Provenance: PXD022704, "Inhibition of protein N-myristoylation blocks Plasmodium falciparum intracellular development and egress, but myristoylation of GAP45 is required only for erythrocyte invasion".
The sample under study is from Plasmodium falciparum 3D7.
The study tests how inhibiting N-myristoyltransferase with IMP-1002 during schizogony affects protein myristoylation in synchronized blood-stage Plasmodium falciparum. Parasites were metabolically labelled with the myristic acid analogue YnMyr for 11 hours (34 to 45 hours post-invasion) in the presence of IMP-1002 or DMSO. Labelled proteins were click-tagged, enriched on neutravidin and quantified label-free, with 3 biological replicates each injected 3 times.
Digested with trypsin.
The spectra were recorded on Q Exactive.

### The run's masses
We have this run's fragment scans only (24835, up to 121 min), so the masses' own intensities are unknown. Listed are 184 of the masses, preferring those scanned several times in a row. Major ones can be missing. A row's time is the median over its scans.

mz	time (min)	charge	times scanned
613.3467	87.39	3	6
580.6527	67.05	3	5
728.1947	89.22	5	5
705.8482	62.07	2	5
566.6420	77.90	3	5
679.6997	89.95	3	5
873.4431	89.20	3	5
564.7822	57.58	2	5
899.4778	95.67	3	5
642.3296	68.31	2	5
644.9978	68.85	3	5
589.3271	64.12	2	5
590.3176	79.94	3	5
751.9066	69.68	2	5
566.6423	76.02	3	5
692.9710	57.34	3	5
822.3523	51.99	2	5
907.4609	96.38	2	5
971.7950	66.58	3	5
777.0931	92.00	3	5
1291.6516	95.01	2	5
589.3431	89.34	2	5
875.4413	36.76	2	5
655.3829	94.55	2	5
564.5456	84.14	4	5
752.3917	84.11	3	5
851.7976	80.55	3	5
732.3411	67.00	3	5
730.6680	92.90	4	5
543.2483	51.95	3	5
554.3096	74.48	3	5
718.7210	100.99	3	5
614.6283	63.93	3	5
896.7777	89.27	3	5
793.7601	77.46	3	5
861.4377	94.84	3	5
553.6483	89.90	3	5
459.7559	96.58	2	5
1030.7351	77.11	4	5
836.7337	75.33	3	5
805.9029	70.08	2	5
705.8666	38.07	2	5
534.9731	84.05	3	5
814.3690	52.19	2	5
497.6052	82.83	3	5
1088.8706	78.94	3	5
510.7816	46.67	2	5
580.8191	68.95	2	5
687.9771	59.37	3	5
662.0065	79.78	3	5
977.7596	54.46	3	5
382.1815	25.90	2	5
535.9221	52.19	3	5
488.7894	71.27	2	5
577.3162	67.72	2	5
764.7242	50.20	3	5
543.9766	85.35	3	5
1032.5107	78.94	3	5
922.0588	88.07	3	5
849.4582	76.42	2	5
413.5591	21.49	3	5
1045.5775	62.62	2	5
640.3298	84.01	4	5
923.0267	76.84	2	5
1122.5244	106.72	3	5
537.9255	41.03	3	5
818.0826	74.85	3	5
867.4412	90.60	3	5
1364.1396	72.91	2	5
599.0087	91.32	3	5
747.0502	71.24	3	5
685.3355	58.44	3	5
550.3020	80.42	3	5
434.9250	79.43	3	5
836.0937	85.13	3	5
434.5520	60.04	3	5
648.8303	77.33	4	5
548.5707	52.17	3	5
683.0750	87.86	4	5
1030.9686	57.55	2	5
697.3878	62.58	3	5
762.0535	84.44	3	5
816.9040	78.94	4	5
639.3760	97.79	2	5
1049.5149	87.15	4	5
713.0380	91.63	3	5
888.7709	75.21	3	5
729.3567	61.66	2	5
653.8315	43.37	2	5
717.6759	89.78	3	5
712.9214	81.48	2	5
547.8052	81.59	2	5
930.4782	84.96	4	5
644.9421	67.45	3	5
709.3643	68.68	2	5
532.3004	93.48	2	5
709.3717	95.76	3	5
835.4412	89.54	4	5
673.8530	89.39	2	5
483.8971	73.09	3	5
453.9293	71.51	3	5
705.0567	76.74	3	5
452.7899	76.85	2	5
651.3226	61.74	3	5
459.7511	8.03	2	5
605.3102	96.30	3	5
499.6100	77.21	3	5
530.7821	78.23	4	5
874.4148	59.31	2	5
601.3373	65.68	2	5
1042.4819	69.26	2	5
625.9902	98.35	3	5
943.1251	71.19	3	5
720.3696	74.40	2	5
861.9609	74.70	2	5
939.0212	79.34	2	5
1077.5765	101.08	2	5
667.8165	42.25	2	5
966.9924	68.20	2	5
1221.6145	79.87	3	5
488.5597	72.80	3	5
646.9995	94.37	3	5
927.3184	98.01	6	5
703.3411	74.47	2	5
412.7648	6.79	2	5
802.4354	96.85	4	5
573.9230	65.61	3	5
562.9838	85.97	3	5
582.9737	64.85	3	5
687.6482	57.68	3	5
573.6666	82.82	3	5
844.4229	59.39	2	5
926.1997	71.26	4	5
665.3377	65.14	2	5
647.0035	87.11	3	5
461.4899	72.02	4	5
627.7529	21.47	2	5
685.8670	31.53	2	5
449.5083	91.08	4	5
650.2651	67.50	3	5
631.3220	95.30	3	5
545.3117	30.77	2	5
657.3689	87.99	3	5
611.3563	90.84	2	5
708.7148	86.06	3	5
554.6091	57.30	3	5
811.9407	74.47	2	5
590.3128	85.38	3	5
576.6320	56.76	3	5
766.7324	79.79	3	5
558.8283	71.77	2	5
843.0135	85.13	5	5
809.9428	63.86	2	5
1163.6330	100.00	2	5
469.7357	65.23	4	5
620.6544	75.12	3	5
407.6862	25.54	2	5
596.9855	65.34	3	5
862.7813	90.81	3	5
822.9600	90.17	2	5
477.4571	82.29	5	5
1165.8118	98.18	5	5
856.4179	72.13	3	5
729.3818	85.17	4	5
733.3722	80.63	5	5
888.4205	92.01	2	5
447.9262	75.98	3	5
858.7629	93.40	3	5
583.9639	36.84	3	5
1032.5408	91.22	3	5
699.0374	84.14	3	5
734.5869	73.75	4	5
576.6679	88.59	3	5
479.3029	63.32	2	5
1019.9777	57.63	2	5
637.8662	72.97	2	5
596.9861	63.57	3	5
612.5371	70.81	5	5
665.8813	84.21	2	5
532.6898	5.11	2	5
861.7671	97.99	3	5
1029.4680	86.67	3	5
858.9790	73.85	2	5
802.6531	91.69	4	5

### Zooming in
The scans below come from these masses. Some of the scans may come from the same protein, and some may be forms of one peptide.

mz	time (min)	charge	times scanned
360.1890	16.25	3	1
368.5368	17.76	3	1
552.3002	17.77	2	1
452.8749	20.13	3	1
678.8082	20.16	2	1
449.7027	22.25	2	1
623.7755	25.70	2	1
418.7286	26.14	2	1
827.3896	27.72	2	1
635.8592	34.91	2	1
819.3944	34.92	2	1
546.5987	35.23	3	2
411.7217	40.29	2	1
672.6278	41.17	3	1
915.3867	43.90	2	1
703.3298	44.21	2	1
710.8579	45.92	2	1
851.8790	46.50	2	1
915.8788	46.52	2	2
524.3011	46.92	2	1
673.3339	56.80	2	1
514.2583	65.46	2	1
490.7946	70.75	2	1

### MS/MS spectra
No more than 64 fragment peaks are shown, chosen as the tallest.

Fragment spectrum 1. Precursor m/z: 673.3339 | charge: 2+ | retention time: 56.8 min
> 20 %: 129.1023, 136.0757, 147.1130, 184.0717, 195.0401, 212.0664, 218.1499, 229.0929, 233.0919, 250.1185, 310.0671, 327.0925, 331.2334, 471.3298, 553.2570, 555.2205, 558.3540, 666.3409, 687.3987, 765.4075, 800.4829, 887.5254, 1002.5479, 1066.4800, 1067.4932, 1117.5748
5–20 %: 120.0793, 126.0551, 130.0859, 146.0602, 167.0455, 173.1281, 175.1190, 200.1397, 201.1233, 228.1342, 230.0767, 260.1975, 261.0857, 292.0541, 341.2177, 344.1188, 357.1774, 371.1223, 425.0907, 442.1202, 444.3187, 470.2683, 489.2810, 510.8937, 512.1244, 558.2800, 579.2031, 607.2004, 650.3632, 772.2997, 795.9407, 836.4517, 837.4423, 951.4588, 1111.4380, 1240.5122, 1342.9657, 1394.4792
Assignments: 129.10 (y1-18) | 130.09 (y1-17) | 147.11 (y1) | 200.14 (y2-18) | 201.12 (y2-17) | 212.07 (b2-17) | 218.15 (y2) | 228.13 (internal NI) | 229.09 (b2) | 230.08 (internal ND) | 327.09 (b3-17) | 331.23 (y3) | 341.22 (internal NIL) | 344.12 (b3) | 357.18 (internal LEN) | 442.12 (b4-17) | 444.32 (y4) | 558.35 (y5) | 687.40 (y6) | 800.48 (y7) | 887.53 (y8) | 1002.55 (y9) | 1117.57 (y10)
Candidate: NNDDSLENILAK
Certainty: confident
Other contenders: -

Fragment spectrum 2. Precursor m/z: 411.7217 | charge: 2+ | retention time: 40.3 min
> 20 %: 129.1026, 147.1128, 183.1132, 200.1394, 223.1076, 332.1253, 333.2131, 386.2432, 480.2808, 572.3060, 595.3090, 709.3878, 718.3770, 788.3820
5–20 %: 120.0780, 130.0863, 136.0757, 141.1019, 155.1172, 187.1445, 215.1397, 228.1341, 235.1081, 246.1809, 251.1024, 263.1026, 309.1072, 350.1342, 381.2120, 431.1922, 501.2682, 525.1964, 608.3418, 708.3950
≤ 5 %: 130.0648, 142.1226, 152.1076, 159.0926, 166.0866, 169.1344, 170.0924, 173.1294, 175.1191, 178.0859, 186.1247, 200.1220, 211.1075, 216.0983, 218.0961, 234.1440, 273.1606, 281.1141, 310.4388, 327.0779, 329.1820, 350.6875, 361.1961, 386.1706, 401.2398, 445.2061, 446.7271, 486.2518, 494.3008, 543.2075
Assignments: 129.10 (y1-18) | 130.09 (y1-17) | 147.11 (y1) | 200.14 (a2) | 211.11 (b2-17) | 228.13 (b2) | 246.18 (y2) | 332.13 (internal DFS-18) | 333.21 (y3) | 350.13 (internal DFS) | 480.28 (y4) | 595.31 (y5) | 708.40 (y6)
Candidate: NIDFSVK
Certainty: confident
Other contenders: -

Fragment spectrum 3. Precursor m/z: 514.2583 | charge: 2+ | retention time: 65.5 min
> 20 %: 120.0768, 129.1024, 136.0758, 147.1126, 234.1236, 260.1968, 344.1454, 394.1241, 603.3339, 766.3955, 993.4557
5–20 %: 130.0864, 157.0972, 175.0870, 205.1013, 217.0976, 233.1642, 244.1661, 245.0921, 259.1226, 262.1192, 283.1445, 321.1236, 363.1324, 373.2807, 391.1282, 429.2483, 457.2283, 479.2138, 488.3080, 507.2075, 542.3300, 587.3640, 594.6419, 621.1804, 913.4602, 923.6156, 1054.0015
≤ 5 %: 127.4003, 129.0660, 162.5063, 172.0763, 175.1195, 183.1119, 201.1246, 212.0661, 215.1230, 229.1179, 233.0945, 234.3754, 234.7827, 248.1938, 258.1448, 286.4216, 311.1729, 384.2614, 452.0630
Assignments: 129.10 (y1-18) | 130.09 (y1-17) | 136.08 (immonium Y) | 147.11 (y1) | 201.12 (internal DL-28) | 229.12 (internal DL) | 234.12 (a2) | 245.09 (b2-17) | 260.20 (y2) | 262.12 (b2) | 344.15 (internal DDL) | 373.28 (y3) | 394.12 (internal YDD) | 457.23 (internal DDLL) | 488.31 (y4) | 507.21 (internal YDDL) | 603.33 (y5) | 766.40 (y6) | 913.46 (y7)
Candidate: NFYDDLLK
Certainty: confident
Other contenders: -

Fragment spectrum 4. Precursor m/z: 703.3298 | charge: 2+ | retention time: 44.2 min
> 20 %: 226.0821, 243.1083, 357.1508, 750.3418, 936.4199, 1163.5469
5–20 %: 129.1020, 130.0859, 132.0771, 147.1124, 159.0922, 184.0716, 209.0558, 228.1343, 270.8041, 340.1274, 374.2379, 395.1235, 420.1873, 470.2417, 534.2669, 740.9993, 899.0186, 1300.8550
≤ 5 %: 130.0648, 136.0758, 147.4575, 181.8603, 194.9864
Assignments: 129.10 (y1-18) | 130.09 (y1-17) | 147.11 (y1) | 159.09 (immonium W) | 226.08 (b2-17) | 228.13 (internal NI) | 243.11 (b2) | 340.13 (b3-17) | 357.15 (b3) | 374.24 (y3) | 534.27 (y4) | 750.34 (y6) | 936.42 (y7) | 1163.55 (y9)
Candidate: NQNIWSEC(cam)NLK
Certainty: confident
Other contenders: -

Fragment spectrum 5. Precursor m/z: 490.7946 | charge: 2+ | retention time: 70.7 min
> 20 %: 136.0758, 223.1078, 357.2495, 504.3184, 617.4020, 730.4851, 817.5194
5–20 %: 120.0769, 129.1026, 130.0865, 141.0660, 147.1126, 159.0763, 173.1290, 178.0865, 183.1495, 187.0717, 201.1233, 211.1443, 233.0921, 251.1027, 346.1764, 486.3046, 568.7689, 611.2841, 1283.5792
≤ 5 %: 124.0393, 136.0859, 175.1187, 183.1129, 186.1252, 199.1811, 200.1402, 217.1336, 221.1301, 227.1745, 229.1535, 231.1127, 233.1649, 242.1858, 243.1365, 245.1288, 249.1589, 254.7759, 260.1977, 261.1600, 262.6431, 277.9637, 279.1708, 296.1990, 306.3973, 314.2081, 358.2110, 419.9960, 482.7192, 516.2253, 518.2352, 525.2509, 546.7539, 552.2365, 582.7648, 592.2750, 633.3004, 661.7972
Assignments: 129.10 (y1-18) | 130.09 (y1-17) | 136.08 (immonium Y) | 147.11 (y1) | 173.13 (internal SL-28) | 183.11 (internal SL-18) | 183.15 (internal PL-28) | 199.18 (internal LL-28) | 201.12 (internal SL) | 211.14 (internal PL) | 217.13 (internal FP-28) | 223.11 (a2) | 227.17 (internal LL) | 233.09 (b2-18) | 233.16 (internal LF-28) | 242.19 (y2-18) | 245.13 (internal FP) | 251.10 (b2) | 260.20 (y2) | 261.16 (internal LF) | 296.20 (internal SLL-18) | 314.21 (internal SLL) | 346.18 (b3-18) | 357.25 (y3) | 358.21 (internal LFP) | 486.30 (y4-18) | 504.32 (y4) | 617.40 (y5) | 730.49 (y6) | 817.52 (y7)
Candidate: YSLLFPLK
Certainty: confident
Other contenders: -

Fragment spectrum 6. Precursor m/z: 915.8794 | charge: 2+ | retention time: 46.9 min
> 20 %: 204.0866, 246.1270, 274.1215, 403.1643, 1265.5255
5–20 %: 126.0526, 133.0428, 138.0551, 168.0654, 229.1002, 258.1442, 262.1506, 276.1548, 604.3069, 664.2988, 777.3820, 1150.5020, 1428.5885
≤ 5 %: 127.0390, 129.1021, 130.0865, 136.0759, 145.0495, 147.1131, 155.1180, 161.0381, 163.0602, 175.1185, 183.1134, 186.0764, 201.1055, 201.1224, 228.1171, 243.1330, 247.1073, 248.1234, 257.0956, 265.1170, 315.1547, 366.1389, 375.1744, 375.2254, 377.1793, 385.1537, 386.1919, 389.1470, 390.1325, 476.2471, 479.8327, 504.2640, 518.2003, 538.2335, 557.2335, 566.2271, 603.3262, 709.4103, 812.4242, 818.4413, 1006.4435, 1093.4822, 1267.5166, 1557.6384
Assignments: 129.10 (y1-18) | 130.09 (y1-17) | 133.04 (a1) | 136.08 (immonium Y) | 147.11 (y1) | 243.13 (internal IE) | 246.13 (a2) | 258.14 (y2-18) | 274.12 (b2) | 276.15 (y2) | 375.17 (a3) | 375.23 (y3) | 385.15 (b3-18) | 389.15 (internal DLC(cam)) | 403.16 (b3) | 504.26 (y4) | 538.23 (y9-18^2) | 566.23 (b4) | 664.30 (y5) | 777.38 (y6) | 1006.44 (y8) | 1093.48 (y9) | 1150.50 (y10) | 1265.53 (y11) | 1428.59 (y12) | 1557.64 (y13)
Candidate: C(cam)IEYN(deam)GSNDLC(cam)EVEK
Certainty: confident
Other contenders: -

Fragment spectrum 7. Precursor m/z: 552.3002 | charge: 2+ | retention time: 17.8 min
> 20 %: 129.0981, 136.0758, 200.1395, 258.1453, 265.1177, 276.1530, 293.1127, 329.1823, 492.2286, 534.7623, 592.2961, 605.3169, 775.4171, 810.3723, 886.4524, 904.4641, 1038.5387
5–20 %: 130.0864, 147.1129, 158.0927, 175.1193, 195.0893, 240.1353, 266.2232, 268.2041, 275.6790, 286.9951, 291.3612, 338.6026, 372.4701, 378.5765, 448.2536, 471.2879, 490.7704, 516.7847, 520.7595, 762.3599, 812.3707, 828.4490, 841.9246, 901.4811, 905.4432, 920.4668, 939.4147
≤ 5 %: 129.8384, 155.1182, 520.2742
Assignments: 130.09 (y1-17) | 147.11 (y1) | 200.14 (b2) | 258.15 (y2-18) | 276.15 (y2) | 329.18 (b3) | 492.23 (y4) | 516.78 (y9^2) | 605.32 (y5) | 775.42 (y7) | 828.45 (b8) | 886.45 (y8-18) | 904.46 (y8)
Candidate: AKEGIITDEK
Certainty: confident
Other contenders: -

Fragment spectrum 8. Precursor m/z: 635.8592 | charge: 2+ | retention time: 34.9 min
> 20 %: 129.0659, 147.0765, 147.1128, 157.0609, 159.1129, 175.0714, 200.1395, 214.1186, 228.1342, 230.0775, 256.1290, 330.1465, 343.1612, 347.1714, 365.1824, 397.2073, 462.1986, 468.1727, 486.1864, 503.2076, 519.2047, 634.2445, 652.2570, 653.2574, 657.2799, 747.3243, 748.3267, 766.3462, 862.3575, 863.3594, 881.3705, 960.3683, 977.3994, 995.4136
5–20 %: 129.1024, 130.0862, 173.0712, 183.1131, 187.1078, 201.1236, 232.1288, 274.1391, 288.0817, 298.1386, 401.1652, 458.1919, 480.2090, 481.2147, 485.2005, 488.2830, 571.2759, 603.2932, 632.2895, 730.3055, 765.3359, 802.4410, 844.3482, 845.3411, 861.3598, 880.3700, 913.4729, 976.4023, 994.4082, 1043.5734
Assignments: 129.10 (y1-18) | 130.09 (y1-17) | 147.11 (y1) | 200.14 (a2) | 228.13 (b2) | 488.28 (y4) | 802.44 (y7) | 913.47 (y8-17)
Candidate: NIIQNTVVQNK
Certainty: probable
Other contenders: -

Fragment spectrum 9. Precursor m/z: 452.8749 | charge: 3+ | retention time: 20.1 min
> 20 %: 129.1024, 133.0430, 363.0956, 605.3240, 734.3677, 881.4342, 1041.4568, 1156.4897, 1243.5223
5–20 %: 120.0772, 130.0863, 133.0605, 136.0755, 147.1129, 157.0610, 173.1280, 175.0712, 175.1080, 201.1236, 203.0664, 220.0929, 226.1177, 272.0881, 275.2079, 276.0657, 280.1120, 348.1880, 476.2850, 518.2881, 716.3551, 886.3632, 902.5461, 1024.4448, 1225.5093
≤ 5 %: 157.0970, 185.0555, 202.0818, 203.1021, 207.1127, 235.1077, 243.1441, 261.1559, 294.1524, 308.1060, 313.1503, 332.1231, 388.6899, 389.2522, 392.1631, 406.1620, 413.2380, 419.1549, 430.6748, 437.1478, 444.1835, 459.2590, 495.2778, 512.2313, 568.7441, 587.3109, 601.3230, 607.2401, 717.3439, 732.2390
Assignments: 129.10 (y1-18) | 130.09 (y1-17) | 133.04 (immonium C(cam)) | 147.11 (y1) | 173.13 (a2) | 175.07 (internal SD-28) | 185.06 (internal SD-18) | 201.12 (b2) | 202.08 (internal SN) | 203.07 (internal SD) | 243.14 (internal NK) | 275.21 (y2) | 276.07 (internal DC(cam)) | 280.11 (internal C(cam)F-28) | 308.11 (internal C(cam)F) | 363.10 (internal SDC(cam)) | 389.25 (y3) | 406.16 (internal FEE) | 437.15 (internal C(cam)FE) | 459.26 (y4-17) | 476.29 (y4) | 512.23 (y8-18^2) | 587.31 (y5-18) | 605.32 (y5) | 716.36 (y6-18) | 717.34 (y6-17) | 734.37 (y6) | 881.43 (y7) | 1024.44 (y8-17) | 1041.46 (y8) | 1156.49 (y9) | 1225.51 (y10-18) | 1243.52 (y10)
Candidate: ISDC(cam)FEESNKK
Certainty: confident
Other contenders: -

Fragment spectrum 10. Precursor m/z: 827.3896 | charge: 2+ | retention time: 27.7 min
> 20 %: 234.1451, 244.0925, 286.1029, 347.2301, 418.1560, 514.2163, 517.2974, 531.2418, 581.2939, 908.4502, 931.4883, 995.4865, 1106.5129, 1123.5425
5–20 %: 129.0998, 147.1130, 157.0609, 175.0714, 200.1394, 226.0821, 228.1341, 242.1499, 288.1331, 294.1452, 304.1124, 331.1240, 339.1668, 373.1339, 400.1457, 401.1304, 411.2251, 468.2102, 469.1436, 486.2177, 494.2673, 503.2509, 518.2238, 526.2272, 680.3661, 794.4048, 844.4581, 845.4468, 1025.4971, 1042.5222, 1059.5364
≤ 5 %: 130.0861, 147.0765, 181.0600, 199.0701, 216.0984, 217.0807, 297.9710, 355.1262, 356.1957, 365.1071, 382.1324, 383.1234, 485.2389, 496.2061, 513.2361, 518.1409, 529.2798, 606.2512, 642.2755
Assignments: 130.09 (y1-17) | 147.08 (a2) | 147.11 (y1) | 157.06 (b2-18) | 175.07 (b2) | 199.07 (internal SE-18) | 200.14 (internal NI-28) | 216.10 (internal QS) | 217.08 (internal SE) | 226.08 (internal EN-18) | 228.13 (internal NI) | 234.15 (y2) | 242.15 (internal IQ) | 244.09 (internal EN) | 286.10 (b3-18) | 304.11 (b3) | 331.12 (internal SEN) | 347.23 (y3) | 356.20 (internal NIQ) | 400.15 (b4-18) | 401.13 (b4-17) | 418.16 (b4) | 485.24 (internal ENIQ) | 494.27 (y4) | 513.24 (b5-18) | 514.22 (b5-17) | 517.30 (y5-64) | 531.24 (b5) | 581.29 (y5) | 642.28 (b6-17) | 680.37 (y6) | 794.40 (y7) | 844.46 (y8-64) | 908.45 (y8) | 931.49 (y9-64) | 995.49 (y9) | 1106.51 (y10-17) | 1123.54 (y10)
Candidate: SSENIQSNNVSM(ox)ISK
Certainty: confident
Other contenders: -

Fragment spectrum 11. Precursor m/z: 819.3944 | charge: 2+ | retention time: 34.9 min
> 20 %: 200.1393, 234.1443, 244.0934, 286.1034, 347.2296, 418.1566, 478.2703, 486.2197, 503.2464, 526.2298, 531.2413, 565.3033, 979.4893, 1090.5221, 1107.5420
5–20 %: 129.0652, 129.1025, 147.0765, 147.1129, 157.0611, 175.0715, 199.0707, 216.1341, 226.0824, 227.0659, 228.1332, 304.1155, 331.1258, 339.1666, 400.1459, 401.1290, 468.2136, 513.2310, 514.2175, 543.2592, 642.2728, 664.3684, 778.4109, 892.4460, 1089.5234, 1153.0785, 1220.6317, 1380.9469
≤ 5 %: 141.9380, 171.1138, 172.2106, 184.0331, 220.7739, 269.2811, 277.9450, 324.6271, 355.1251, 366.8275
Relative to scan 10, this peptide measures about 15.99 Da lighter. The peaks in common include that scan's b2, b3, b4, b5, y1, y2 and y3. Shifted by that mass: scan 10's y4 to 478.27, y5 to 565.30, y6 to 664.37, y7 to 778.41, y9 to 979.49.
Assignments: 129.10 (y1-18) | 147.08 (a2) | 147.11 (y1) | 157.06 (b2-18) | 175.07 (b2) | 200.14 (internal NI-28) | 216.13 (y2-18) | 226.08 (internal EN-18) | 228.13 (internal NI) | 234.14 (y2) | 244.09 (internal EN) | 286.10 (b3-18) | 304.12 (b3) | 331.13 (internal SEN) | 347.23 (y3) | 400.15 (b4-18) | 401.13 (b4-17) | 418.16 (b4) | 478.27 (y4) | 503.25 (a5) | 513.23 (b5-18) | 514.22 (b5-17) | 531.24 (b5) | 565.30 (y5) | 642.27 (b6-17) | 664.37 (y6) | 778.41 (y7) | 979.49 (y9) | 1090.52 (y10-17) | 1107.54 (y10) | 1220.63 (y11)
Candidate: SSENIQSNNVSMISK
Certainty: confident
Other contenders: -

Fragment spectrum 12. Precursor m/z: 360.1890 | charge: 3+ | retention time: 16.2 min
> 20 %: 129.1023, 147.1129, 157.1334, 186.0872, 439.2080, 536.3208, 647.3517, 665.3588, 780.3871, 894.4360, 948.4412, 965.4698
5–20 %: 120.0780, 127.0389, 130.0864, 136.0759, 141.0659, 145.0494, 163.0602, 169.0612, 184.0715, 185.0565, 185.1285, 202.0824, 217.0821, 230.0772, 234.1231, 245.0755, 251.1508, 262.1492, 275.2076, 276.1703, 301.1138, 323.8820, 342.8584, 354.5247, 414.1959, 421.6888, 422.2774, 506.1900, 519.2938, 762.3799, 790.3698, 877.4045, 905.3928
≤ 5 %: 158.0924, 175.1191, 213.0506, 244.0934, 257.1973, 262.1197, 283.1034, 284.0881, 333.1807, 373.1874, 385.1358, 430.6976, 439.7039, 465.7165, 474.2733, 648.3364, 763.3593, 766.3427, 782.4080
Assignments: 120.08 (immonium F) | 129.10 (y1-18) | 130.09 (y1-17) | 147.11 (y1) | 157.13 (a2) | 158.09 (internal AN-28) | 185.13 (b2) | 186.09 (internal AN) | 202.08 (internal ND-28) | 217.08 (internal DE-28) | 230.08 (internal ND) | 234.12 (internal NF-28) | 244.09 (internal EN) | 245.08 (internal DE) | 257.20 (y2-18) | 262.12 (internal NF) | 275.21 (y2) | 276.17 (internal FK) | 301.11 (internal AND) | 333.18 (y5^2) | 414.20 (b4) | 422.28 (y3) | 439.21 (y7-17^2) | 506.19 (internal DENF) | 519.29 (y4-17) | 536.32 (y4) | 647.35 (y5-18) | 648.34 (y5-17) | 665.36 (y5) | 762.38 (y6-18) | 763.36 (y6-17) | 780.39 (y6) | 877.40 (y7-17) | 894.44 (y7) | 948.44 (y8-17) | 965.47 (y8)
Candidate: LANDENFKK
Certainty: confident
Other contenders: -

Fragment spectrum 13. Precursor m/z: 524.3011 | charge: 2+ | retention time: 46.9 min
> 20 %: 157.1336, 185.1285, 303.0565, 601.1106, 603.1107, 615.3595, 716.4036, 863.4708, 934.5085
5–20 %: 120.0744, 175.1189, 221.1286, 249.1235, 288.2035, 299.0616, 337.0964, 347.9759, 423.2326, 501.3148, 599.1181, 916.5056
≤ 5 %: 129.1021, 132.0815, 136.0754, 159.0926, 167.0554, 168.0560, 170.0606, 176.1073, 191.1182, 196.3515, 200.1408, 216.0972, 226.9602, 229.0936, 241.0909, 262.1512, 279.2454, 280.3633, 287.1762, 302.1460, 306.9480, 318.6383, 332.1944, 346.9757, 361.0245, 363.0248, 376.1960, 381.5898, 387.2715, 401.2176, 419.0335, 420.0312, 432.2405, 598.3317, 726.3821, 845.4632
Assignments: 157.13 (a2) | 175.12 (y1) | 185.13 (b2) | 216.10 (internal TN) | 221.13 (internal FT-28) | 229.09 (internal NN) | 249.12 (internal FT) | 288.20 (y2) | 332.19 (b3) | 387.27 (y3) | 423.23 (y7-18^2) | 432.24 (y7^2) | 501.31 (y4) | 598.33 (y5-17) | 615.36 (y5) | 716.40 (y6) | 845.46 (y7-18) | 863.47 (y7) | 916.51 (y8-18) | 934.51 (y8)
Candidate: LAFTNNVIR
Certainty: confident
Other contenders: -

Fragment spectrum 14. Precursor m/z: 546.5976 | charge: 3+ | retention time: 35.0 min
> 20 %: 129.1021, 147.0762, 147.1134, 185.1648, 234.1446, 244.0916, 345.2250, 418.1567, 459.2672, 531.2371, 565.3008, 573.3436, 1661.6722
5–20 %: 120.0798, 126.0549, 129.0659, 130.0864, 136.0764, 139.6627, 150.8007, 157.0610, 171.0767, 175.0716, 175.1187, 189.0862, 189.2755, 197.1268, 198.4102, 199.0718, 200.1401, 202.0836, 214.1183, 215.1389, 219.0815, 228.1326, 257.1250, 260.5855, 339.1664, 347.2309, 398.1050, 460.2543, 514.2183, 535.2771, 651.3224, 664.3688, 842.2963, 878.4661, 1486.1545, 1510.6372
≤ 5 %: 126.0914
Same neutral mass as scan 11, at another charge and at about the same time. Shared peaks include scan 11's b2, b4, b5, y1, y2, y3, y5 and y6.
Assignments: 129.10 (y1-18) | 130.09 (y1-17) | 147.08 (a2) | 147.11 (y1) | 157.06 (b2-18) | 175.07 (b2) | 200.14 (internal NI-28) | 202.08 (internal SN) | 214.12 (internal NV) | 219.08 (internal SM) | 228.13 (internal NI) | 234.14 (y2) | 244.09 (internal EN) | 347.23 (y3) | 418.16 (b4) | 460.25 (y4-18) | 514.22 (b5-17) | 531.24 (b5) | 565.30 (y5) | 664.37 (y6)
Candidate: SSENIQSNNVSMISK
Certainty: confident
Other contenders: -

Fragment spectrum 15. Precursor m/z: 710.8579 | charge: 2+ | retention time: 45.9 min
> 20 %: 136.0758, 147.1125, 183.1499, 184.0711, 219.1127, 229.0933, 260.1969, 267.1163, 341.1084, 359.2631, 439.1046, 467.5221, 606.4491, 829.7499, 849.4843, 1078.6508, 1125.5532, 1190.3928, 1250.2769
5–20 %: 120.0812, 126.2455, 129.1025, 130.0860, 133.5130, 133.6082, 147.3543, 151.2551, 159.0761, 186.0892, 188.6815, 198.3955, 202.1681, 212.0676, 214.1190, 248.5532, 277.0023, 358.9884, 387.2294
Assignments: 129.10 (y1-18) | 130.09 (y1-17) | 136.08 (immonium Y) | 147.11 (y1) | 212.07 (b2-17) | 229.09 (b2) | 260.20 (y2) | 341.11 (b3-17) | 359.26 (y3) | 849.48 (y7)
Candidate: NNEDVNYNVVLK
Certainty: probable
Other contenders: -

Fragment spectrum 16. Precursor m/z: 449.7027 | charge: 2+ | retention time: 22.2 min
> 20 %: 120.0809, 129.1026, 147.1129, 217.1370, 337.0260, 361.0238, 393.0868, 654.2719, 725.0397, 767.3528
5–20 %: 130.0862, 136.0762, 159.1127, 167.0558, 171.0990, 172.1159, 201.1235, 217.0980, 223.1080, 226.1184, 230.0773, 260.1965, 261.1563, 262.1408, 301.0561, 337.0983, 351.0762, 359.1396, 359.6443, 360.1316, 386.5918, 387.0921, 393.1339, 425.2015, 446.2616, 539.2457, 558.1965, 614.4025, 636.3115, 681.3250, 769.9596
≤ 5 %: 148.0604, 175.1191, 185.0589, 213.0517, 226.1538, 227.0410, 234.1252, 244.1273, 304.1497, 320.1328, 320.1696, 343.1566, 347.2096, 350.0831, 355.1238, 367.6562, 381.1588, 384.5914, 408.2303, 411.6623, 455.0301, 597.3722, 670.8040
Assignments: 129.10 (y1-18) | 130.09 (y1-17) | 136.08 (immonium Y) | 147.11 (y1) | 217.14 (a2) | 244.13 (y2-18) | 262.14 (y2) | 425.20 (y3) | 539.25 (y4) | 654.27 (y5) | 767.35 (y6)
Candidate: MIDNYDK
Certainty: probable
Other contenders: -

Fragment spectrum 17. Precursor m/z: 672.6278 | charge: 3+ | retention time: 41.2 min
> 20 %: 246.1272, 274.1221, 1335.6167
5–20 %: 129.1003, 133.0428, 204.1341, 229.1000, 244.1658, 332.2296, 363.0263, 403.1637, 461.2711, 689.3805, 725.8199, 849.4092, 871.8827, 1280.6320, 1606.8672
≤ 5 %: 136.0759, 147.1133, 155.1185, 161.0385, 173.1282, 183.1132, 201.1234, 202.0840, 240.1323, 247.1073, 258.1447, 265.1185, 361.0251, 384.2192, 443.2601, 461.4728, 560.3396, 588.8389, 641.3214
Relative to scan 6, this peptide measures about 185.12 Da heavier. Shared peaks include scan 6's b2, b3 and y1. Shifted by that mass: scan 6's y2 to 461.27 (y4 here), y3 to 560.34 (y5 here), y4 to 689.38 (y6 here), y5 to 849.41 (y7 here), y10 to 1335.62 (y12 here).
Assignments: 133.04 (a1) | 136.08 (immonium Y) | 147.11 (y1) | 202.08 (internal SN) | 204.13 (y2) | 240.13 (internal EK-18) | 246.13 (a2) | 258.14 (internal EK) | 274.12 (b2) | 332.23 (y3) | 403.16 (b3) | 443.26 (y4-18) | 461.27 (y4) | 560.34 (y5) | 689.38 (y6) | 725.82 (y13^2) | 849.41 (y7) | 871.88 (y15^2) | 1335.62 (y12)
Candidate: C(cam)IEYN(deam)GSNDLC(cam)EVEKGK
Certainty: probable
Other contenders: -

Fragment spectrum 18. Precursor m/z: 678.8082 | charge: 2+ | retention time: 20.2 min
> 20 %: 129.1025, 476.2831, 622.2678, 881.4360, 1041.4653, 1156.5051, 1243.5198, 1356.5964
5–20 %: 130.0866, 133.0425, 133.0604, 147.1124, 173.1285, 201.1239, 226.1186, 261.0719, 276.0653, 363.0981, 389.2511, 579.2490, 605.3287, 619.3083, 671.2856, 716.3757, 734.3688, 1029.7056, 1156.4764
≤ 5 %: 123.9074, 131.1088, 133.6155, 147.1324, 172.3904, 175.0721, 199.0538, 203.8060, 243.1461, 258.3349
Same neutral mass as scan 9, in a different charge state and at about the same time. The peaks in common include that scan's y3, y4, y5, y6, y7, y8, y9 and y10.
Assignments: 129.10 (y1-18) | 130.09 (y1-17) | 133.04 (immonium C(cam)) | 147.11 (y1) | 173.13 (a2) | 201.12 (b2) | 243.15 (internal NK) | 276.07 (internal DC(cam)) | 363.10 (internal SDC(cam)) | 389.25 (y3) | 476.28 (y4) | 605.33 (y5) | 622.27 (y10^2) | 734.37 (y6) | 881.44 (y7) | 1041.47 (y8) | 1156.51 (y9) | 1243.52 (y10)
Candidate: ISDC(cam)FEESNKK
Certainty: confident
Other contenders: -

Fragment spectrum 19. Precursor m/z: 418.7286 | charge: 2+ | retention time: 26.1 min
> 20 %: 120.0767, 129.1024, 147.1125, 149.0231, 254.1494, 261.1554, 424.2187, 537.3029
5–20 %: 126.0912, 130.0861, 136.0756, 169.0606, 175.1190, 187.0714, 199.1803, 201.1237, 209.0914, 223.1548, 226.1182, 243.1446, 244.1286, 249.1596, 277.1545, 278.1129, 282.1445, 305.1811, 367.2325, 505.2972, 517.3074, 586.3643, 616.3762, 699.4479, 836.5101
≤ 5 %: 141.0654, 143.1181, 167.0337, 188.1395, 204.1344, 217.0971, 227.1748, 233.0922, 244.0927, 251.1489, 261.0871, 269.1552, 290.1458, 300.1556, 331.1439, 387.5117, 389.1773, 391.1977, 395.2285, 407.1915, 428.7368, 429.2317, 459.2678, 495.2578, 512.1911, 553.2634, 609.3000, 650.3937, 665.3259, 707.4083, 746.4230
Assignments: 129.10 (y1-18) | 130.09 (y1-17) | 136.08 (immonium Y) | 147.11 (y1) | 169.06 (b2-18) | 187.07 (b2) | 199.18 (internal II-28) | 227.17 (internal II) | 243.14 (y2-18) | 244.13 (y2-17) | 249.16 (internal IY-28) | 261.16 (y2) | 269.16 (y4^2) | 277.15 (internal IY) | 278.11 (internal YN) | 282.14 (b3-18) | 300.16 (b3) | 391.20 (internal IYN) | 395.23 (b4-18) | 407.19 (y3-17) | 424.22 (y3) | 537.30 (y4) | 707.41 (y6)
Candidate: EGIIYNK
Certainty: confident
Other contenders: -

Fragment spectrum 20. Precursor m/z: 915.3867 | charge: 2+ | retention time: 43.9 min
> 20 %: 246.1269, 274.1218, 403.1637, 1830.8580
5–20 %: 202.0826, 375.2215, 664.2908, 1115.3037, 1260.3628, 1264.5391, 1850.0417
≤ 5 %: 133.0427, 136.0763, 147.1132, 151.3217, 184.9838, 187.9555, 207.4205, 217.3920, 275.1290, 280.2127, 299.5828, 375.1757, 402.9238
Compared with scan 6, this peptide measures about 0.99 Da lighter. Recurring here: scan 6's b2, b3, y1, y3 and y5. Shifted by that mass: scan 6's y11 to 1264.54.
Assignments: 133.04 (a1) | 136.08 (immonium Y) | 147.11 (y1) | 202.08 (internal SN) | 246.13 (a2) | 274.12 (b2) | 375.18 (a3) | 375.22 (y3) | 403.16 (b3) | 664.29 (y5) | 1264.54 (y11)
Candidate: C(cam)IEYNGSNDLC(cam)EVEK
Certainty: probable
Other contenders: -

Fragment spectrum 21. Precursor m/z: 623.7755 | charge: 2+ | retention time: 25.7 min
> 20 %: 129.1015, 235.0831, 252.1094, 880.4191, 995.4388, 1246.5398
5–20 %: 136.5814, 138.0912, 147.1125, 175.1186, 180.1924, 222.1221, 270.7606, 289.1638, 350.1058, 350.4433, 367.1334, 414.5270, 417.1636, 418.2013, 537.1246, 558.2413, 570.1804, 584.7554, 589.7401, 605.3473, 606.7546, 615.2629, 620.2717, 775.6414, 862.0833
Assignments: 175.12 (y1) | 235.08 (b2-17) | 252.11 (b2) | 289.16 (y2) | 350.11 (b3-17) | 367.13 (b3) | 418.20 (y3) | 558.24 (y9-17^2) | 615.26 (parent-17^2) | 620.27 (y5) | 880.42 (y7) | 995.44 (y8) | 1246.54 (parent)
Candidate: NHDFLSDENR
Certainty: confident
Other contenders: -

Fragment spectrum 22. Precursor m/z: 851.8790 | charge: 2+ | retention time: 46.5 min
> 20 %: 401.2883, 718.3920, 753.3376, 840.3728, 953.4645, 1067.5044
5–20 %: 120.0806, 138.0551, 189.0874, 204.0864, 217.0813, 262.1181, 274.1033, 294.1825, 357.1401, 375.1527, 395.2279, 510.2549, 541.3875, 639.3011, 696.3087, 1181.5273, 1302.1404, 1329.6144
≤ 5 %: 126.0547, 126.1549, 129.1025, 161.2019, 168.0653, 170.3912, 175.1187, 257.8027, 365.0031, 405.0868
Assignments: 120.08 (immonium F) | 129.10 (y1-18) | 189.09 (a2) | 217.08 (b2) | 262.12 (internal FN) | 274.10 (b3) | 294.18 (y2) | 357.14 (b4-18) | 375.15 (b4) | 395.23 (y3) | 510.25 (y4) | 639.30 (y5) | 696.31 (y6) | 753.34 (y7) | 840.37 (y8) | 953.46 (y9) | 1067.50 (y10) | 1181.53 (y11)
Candidate: SEGTFNNISGGEDTFK
Certainty: confident
Other contenders: -

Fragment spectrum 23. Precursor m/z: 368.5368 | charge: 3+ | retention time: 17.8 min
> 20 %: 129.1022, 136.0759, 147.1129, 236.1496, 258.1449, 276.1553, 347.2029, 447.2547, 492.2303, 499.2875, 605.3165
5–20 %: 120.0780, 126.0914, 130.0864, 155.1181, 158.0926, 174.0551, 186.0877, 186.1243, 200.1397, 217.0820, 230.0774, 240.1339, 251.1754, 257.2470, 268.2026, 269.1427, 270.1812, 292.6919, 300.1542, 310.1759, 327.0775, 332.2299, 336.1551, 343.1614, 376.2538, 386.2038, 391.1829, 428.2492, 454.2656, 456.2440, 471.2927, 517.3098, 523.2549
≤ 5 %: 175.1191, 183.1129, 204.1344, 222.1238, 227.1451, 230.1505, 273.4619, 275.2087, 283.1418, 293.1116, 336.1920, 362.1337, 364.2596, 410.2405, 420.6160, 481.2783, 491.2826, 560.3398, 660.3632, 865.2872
The same neutral mass as scan 7, at another charge and at about the same time. The peaks in common include scan 7's b2, y1, y2, y4 and y5.
Assignments: 129.10 (y1-18) | 130.09 (y1-17) | 147.11 (y1) | 183.11 (b2-17) | 200.14 (b2) | 258.14 (y2-18) | 276.16 (y2) | 300.15 (internal EGI) | 386.20 (b4) | 391.18 (y3) | 428.25 (internal KEGI) | 471.29 (a5) | 481.28 (b5-18) | 492.23 (y4) | 499.29 (b5) | 605.32 (y5)
Candidate: AKEGIITDEK
Certainty: confident
Other contenders: -

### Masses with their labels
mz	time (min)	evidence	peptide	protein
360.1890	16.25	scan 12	LANDENFKK	Sel1 repeat-containing protein, putative (Q9TY98)
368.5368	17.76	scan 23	AKEGIITDEK	Sel1 repeat-containing protein, putative (Q9TY98)
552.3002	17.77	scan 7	AKEGIITDEK	Sel1 repeat-containing protein, putative (Q9TY98)
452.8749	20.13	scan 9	ISDC(cam)FEESNKK	Nucleoside transporter 4 (Q8I2A8)
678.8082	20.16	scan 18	ISDC(cam)FEESNKK	Nucleoside transporter 4 (Q8I2A8)
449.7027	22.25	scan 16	MIDNYDK	Sel1 repeat-containing protein, putative (Q9TY98)
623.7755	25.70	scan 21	NHDFLSDENR	Sel1 repeat-containing protein, putative (Q9TY98)
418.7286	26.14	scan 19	EGIIYNK	Sel1 repeat-containing protein, putative (Q9TY98)
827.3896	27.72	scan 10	SSENIQSNNVSM(ox)ISK	Nucleoside transporter 4 (Q8I2A8)
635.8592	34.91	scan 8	NIIQNTVVQNK	Sel1 repeat-containing protein, putative (Q9TY98)
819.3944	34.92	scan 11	SSENIQSNNVSMISK	Nucleoside transporter 4 (Q8I2A8)
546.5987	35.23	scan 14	SSENIQSNNVSMISK	Nucleoside transporter 4 (Q8I2A8)
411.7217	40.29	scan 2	NIDFSVK	Sel1 repeat-containing protein, putative (Q9TY98)
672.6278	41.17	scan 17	C(cam)IEYN(deam)GSNDLC(cam)EVEKGK	Nucleoside transporter 4 (Q8I2A8)
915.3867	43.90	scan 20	C(cam)IEYNGSNDLC(cam)EVEK	Nucleoside transporter 4 (Q8I2A8)
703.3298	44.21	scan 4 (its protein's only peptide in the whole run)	NQNIWSEC(cam)NLK	LipL1 (rests on one peptide)
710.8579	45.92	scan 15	NNEDVNYNVVLK	Sel1 repeat-containing protein, putative (Q9TY98)
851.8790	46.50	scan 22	SEGTFNNISGGEDTFK	Sel1 repeat-containing protein, putative (Q9TY98)
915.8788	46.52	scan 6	C(cam)IEYN(deam)GSNDLC(cam)EVEK	Nucleoside transporter 4 (Q8I2A8)
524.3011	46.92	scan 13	LAFTNNVIR	Sel1 repeat-containing protein, putative (Q9TY98)
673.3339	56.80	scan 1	NNDDSLENILAK	Sel1 repeat-containing protein, putative (Q9TY98)
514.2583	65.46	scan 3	NFYDDLLK	Sel1 repeat-containing protein, putative (Q9TY98)
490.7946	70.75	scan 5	YSLLFPLK	Nucleoside transporter 4 (Q8I2A8)

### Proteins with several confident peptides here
- Scans 1, 2, 3, 7, 8, 12, 13, 15, 16, 19, 21, 22 and 23: 12 peptides of Sel1 repeat-containing protein, putative (PF3D7_0204100, Q9TY98). These scans cover residues 101-112, 116-125, 167-173, 514-529, 595-603, 637-643, 692-699, 872-878, 943-952, 981-989, 1066-1076 and 1442-1453 of its 2295 residues.
- Scans 5, 6, 9, 10, 11, 14, 17, 18 and 20: 5 peptides of Nucleoside transporter 4 (PF3D7_0103200, Q8I2A8). These scans cover residues 122-129, 212-228, 231-245 and 392-402 of its 434 residues.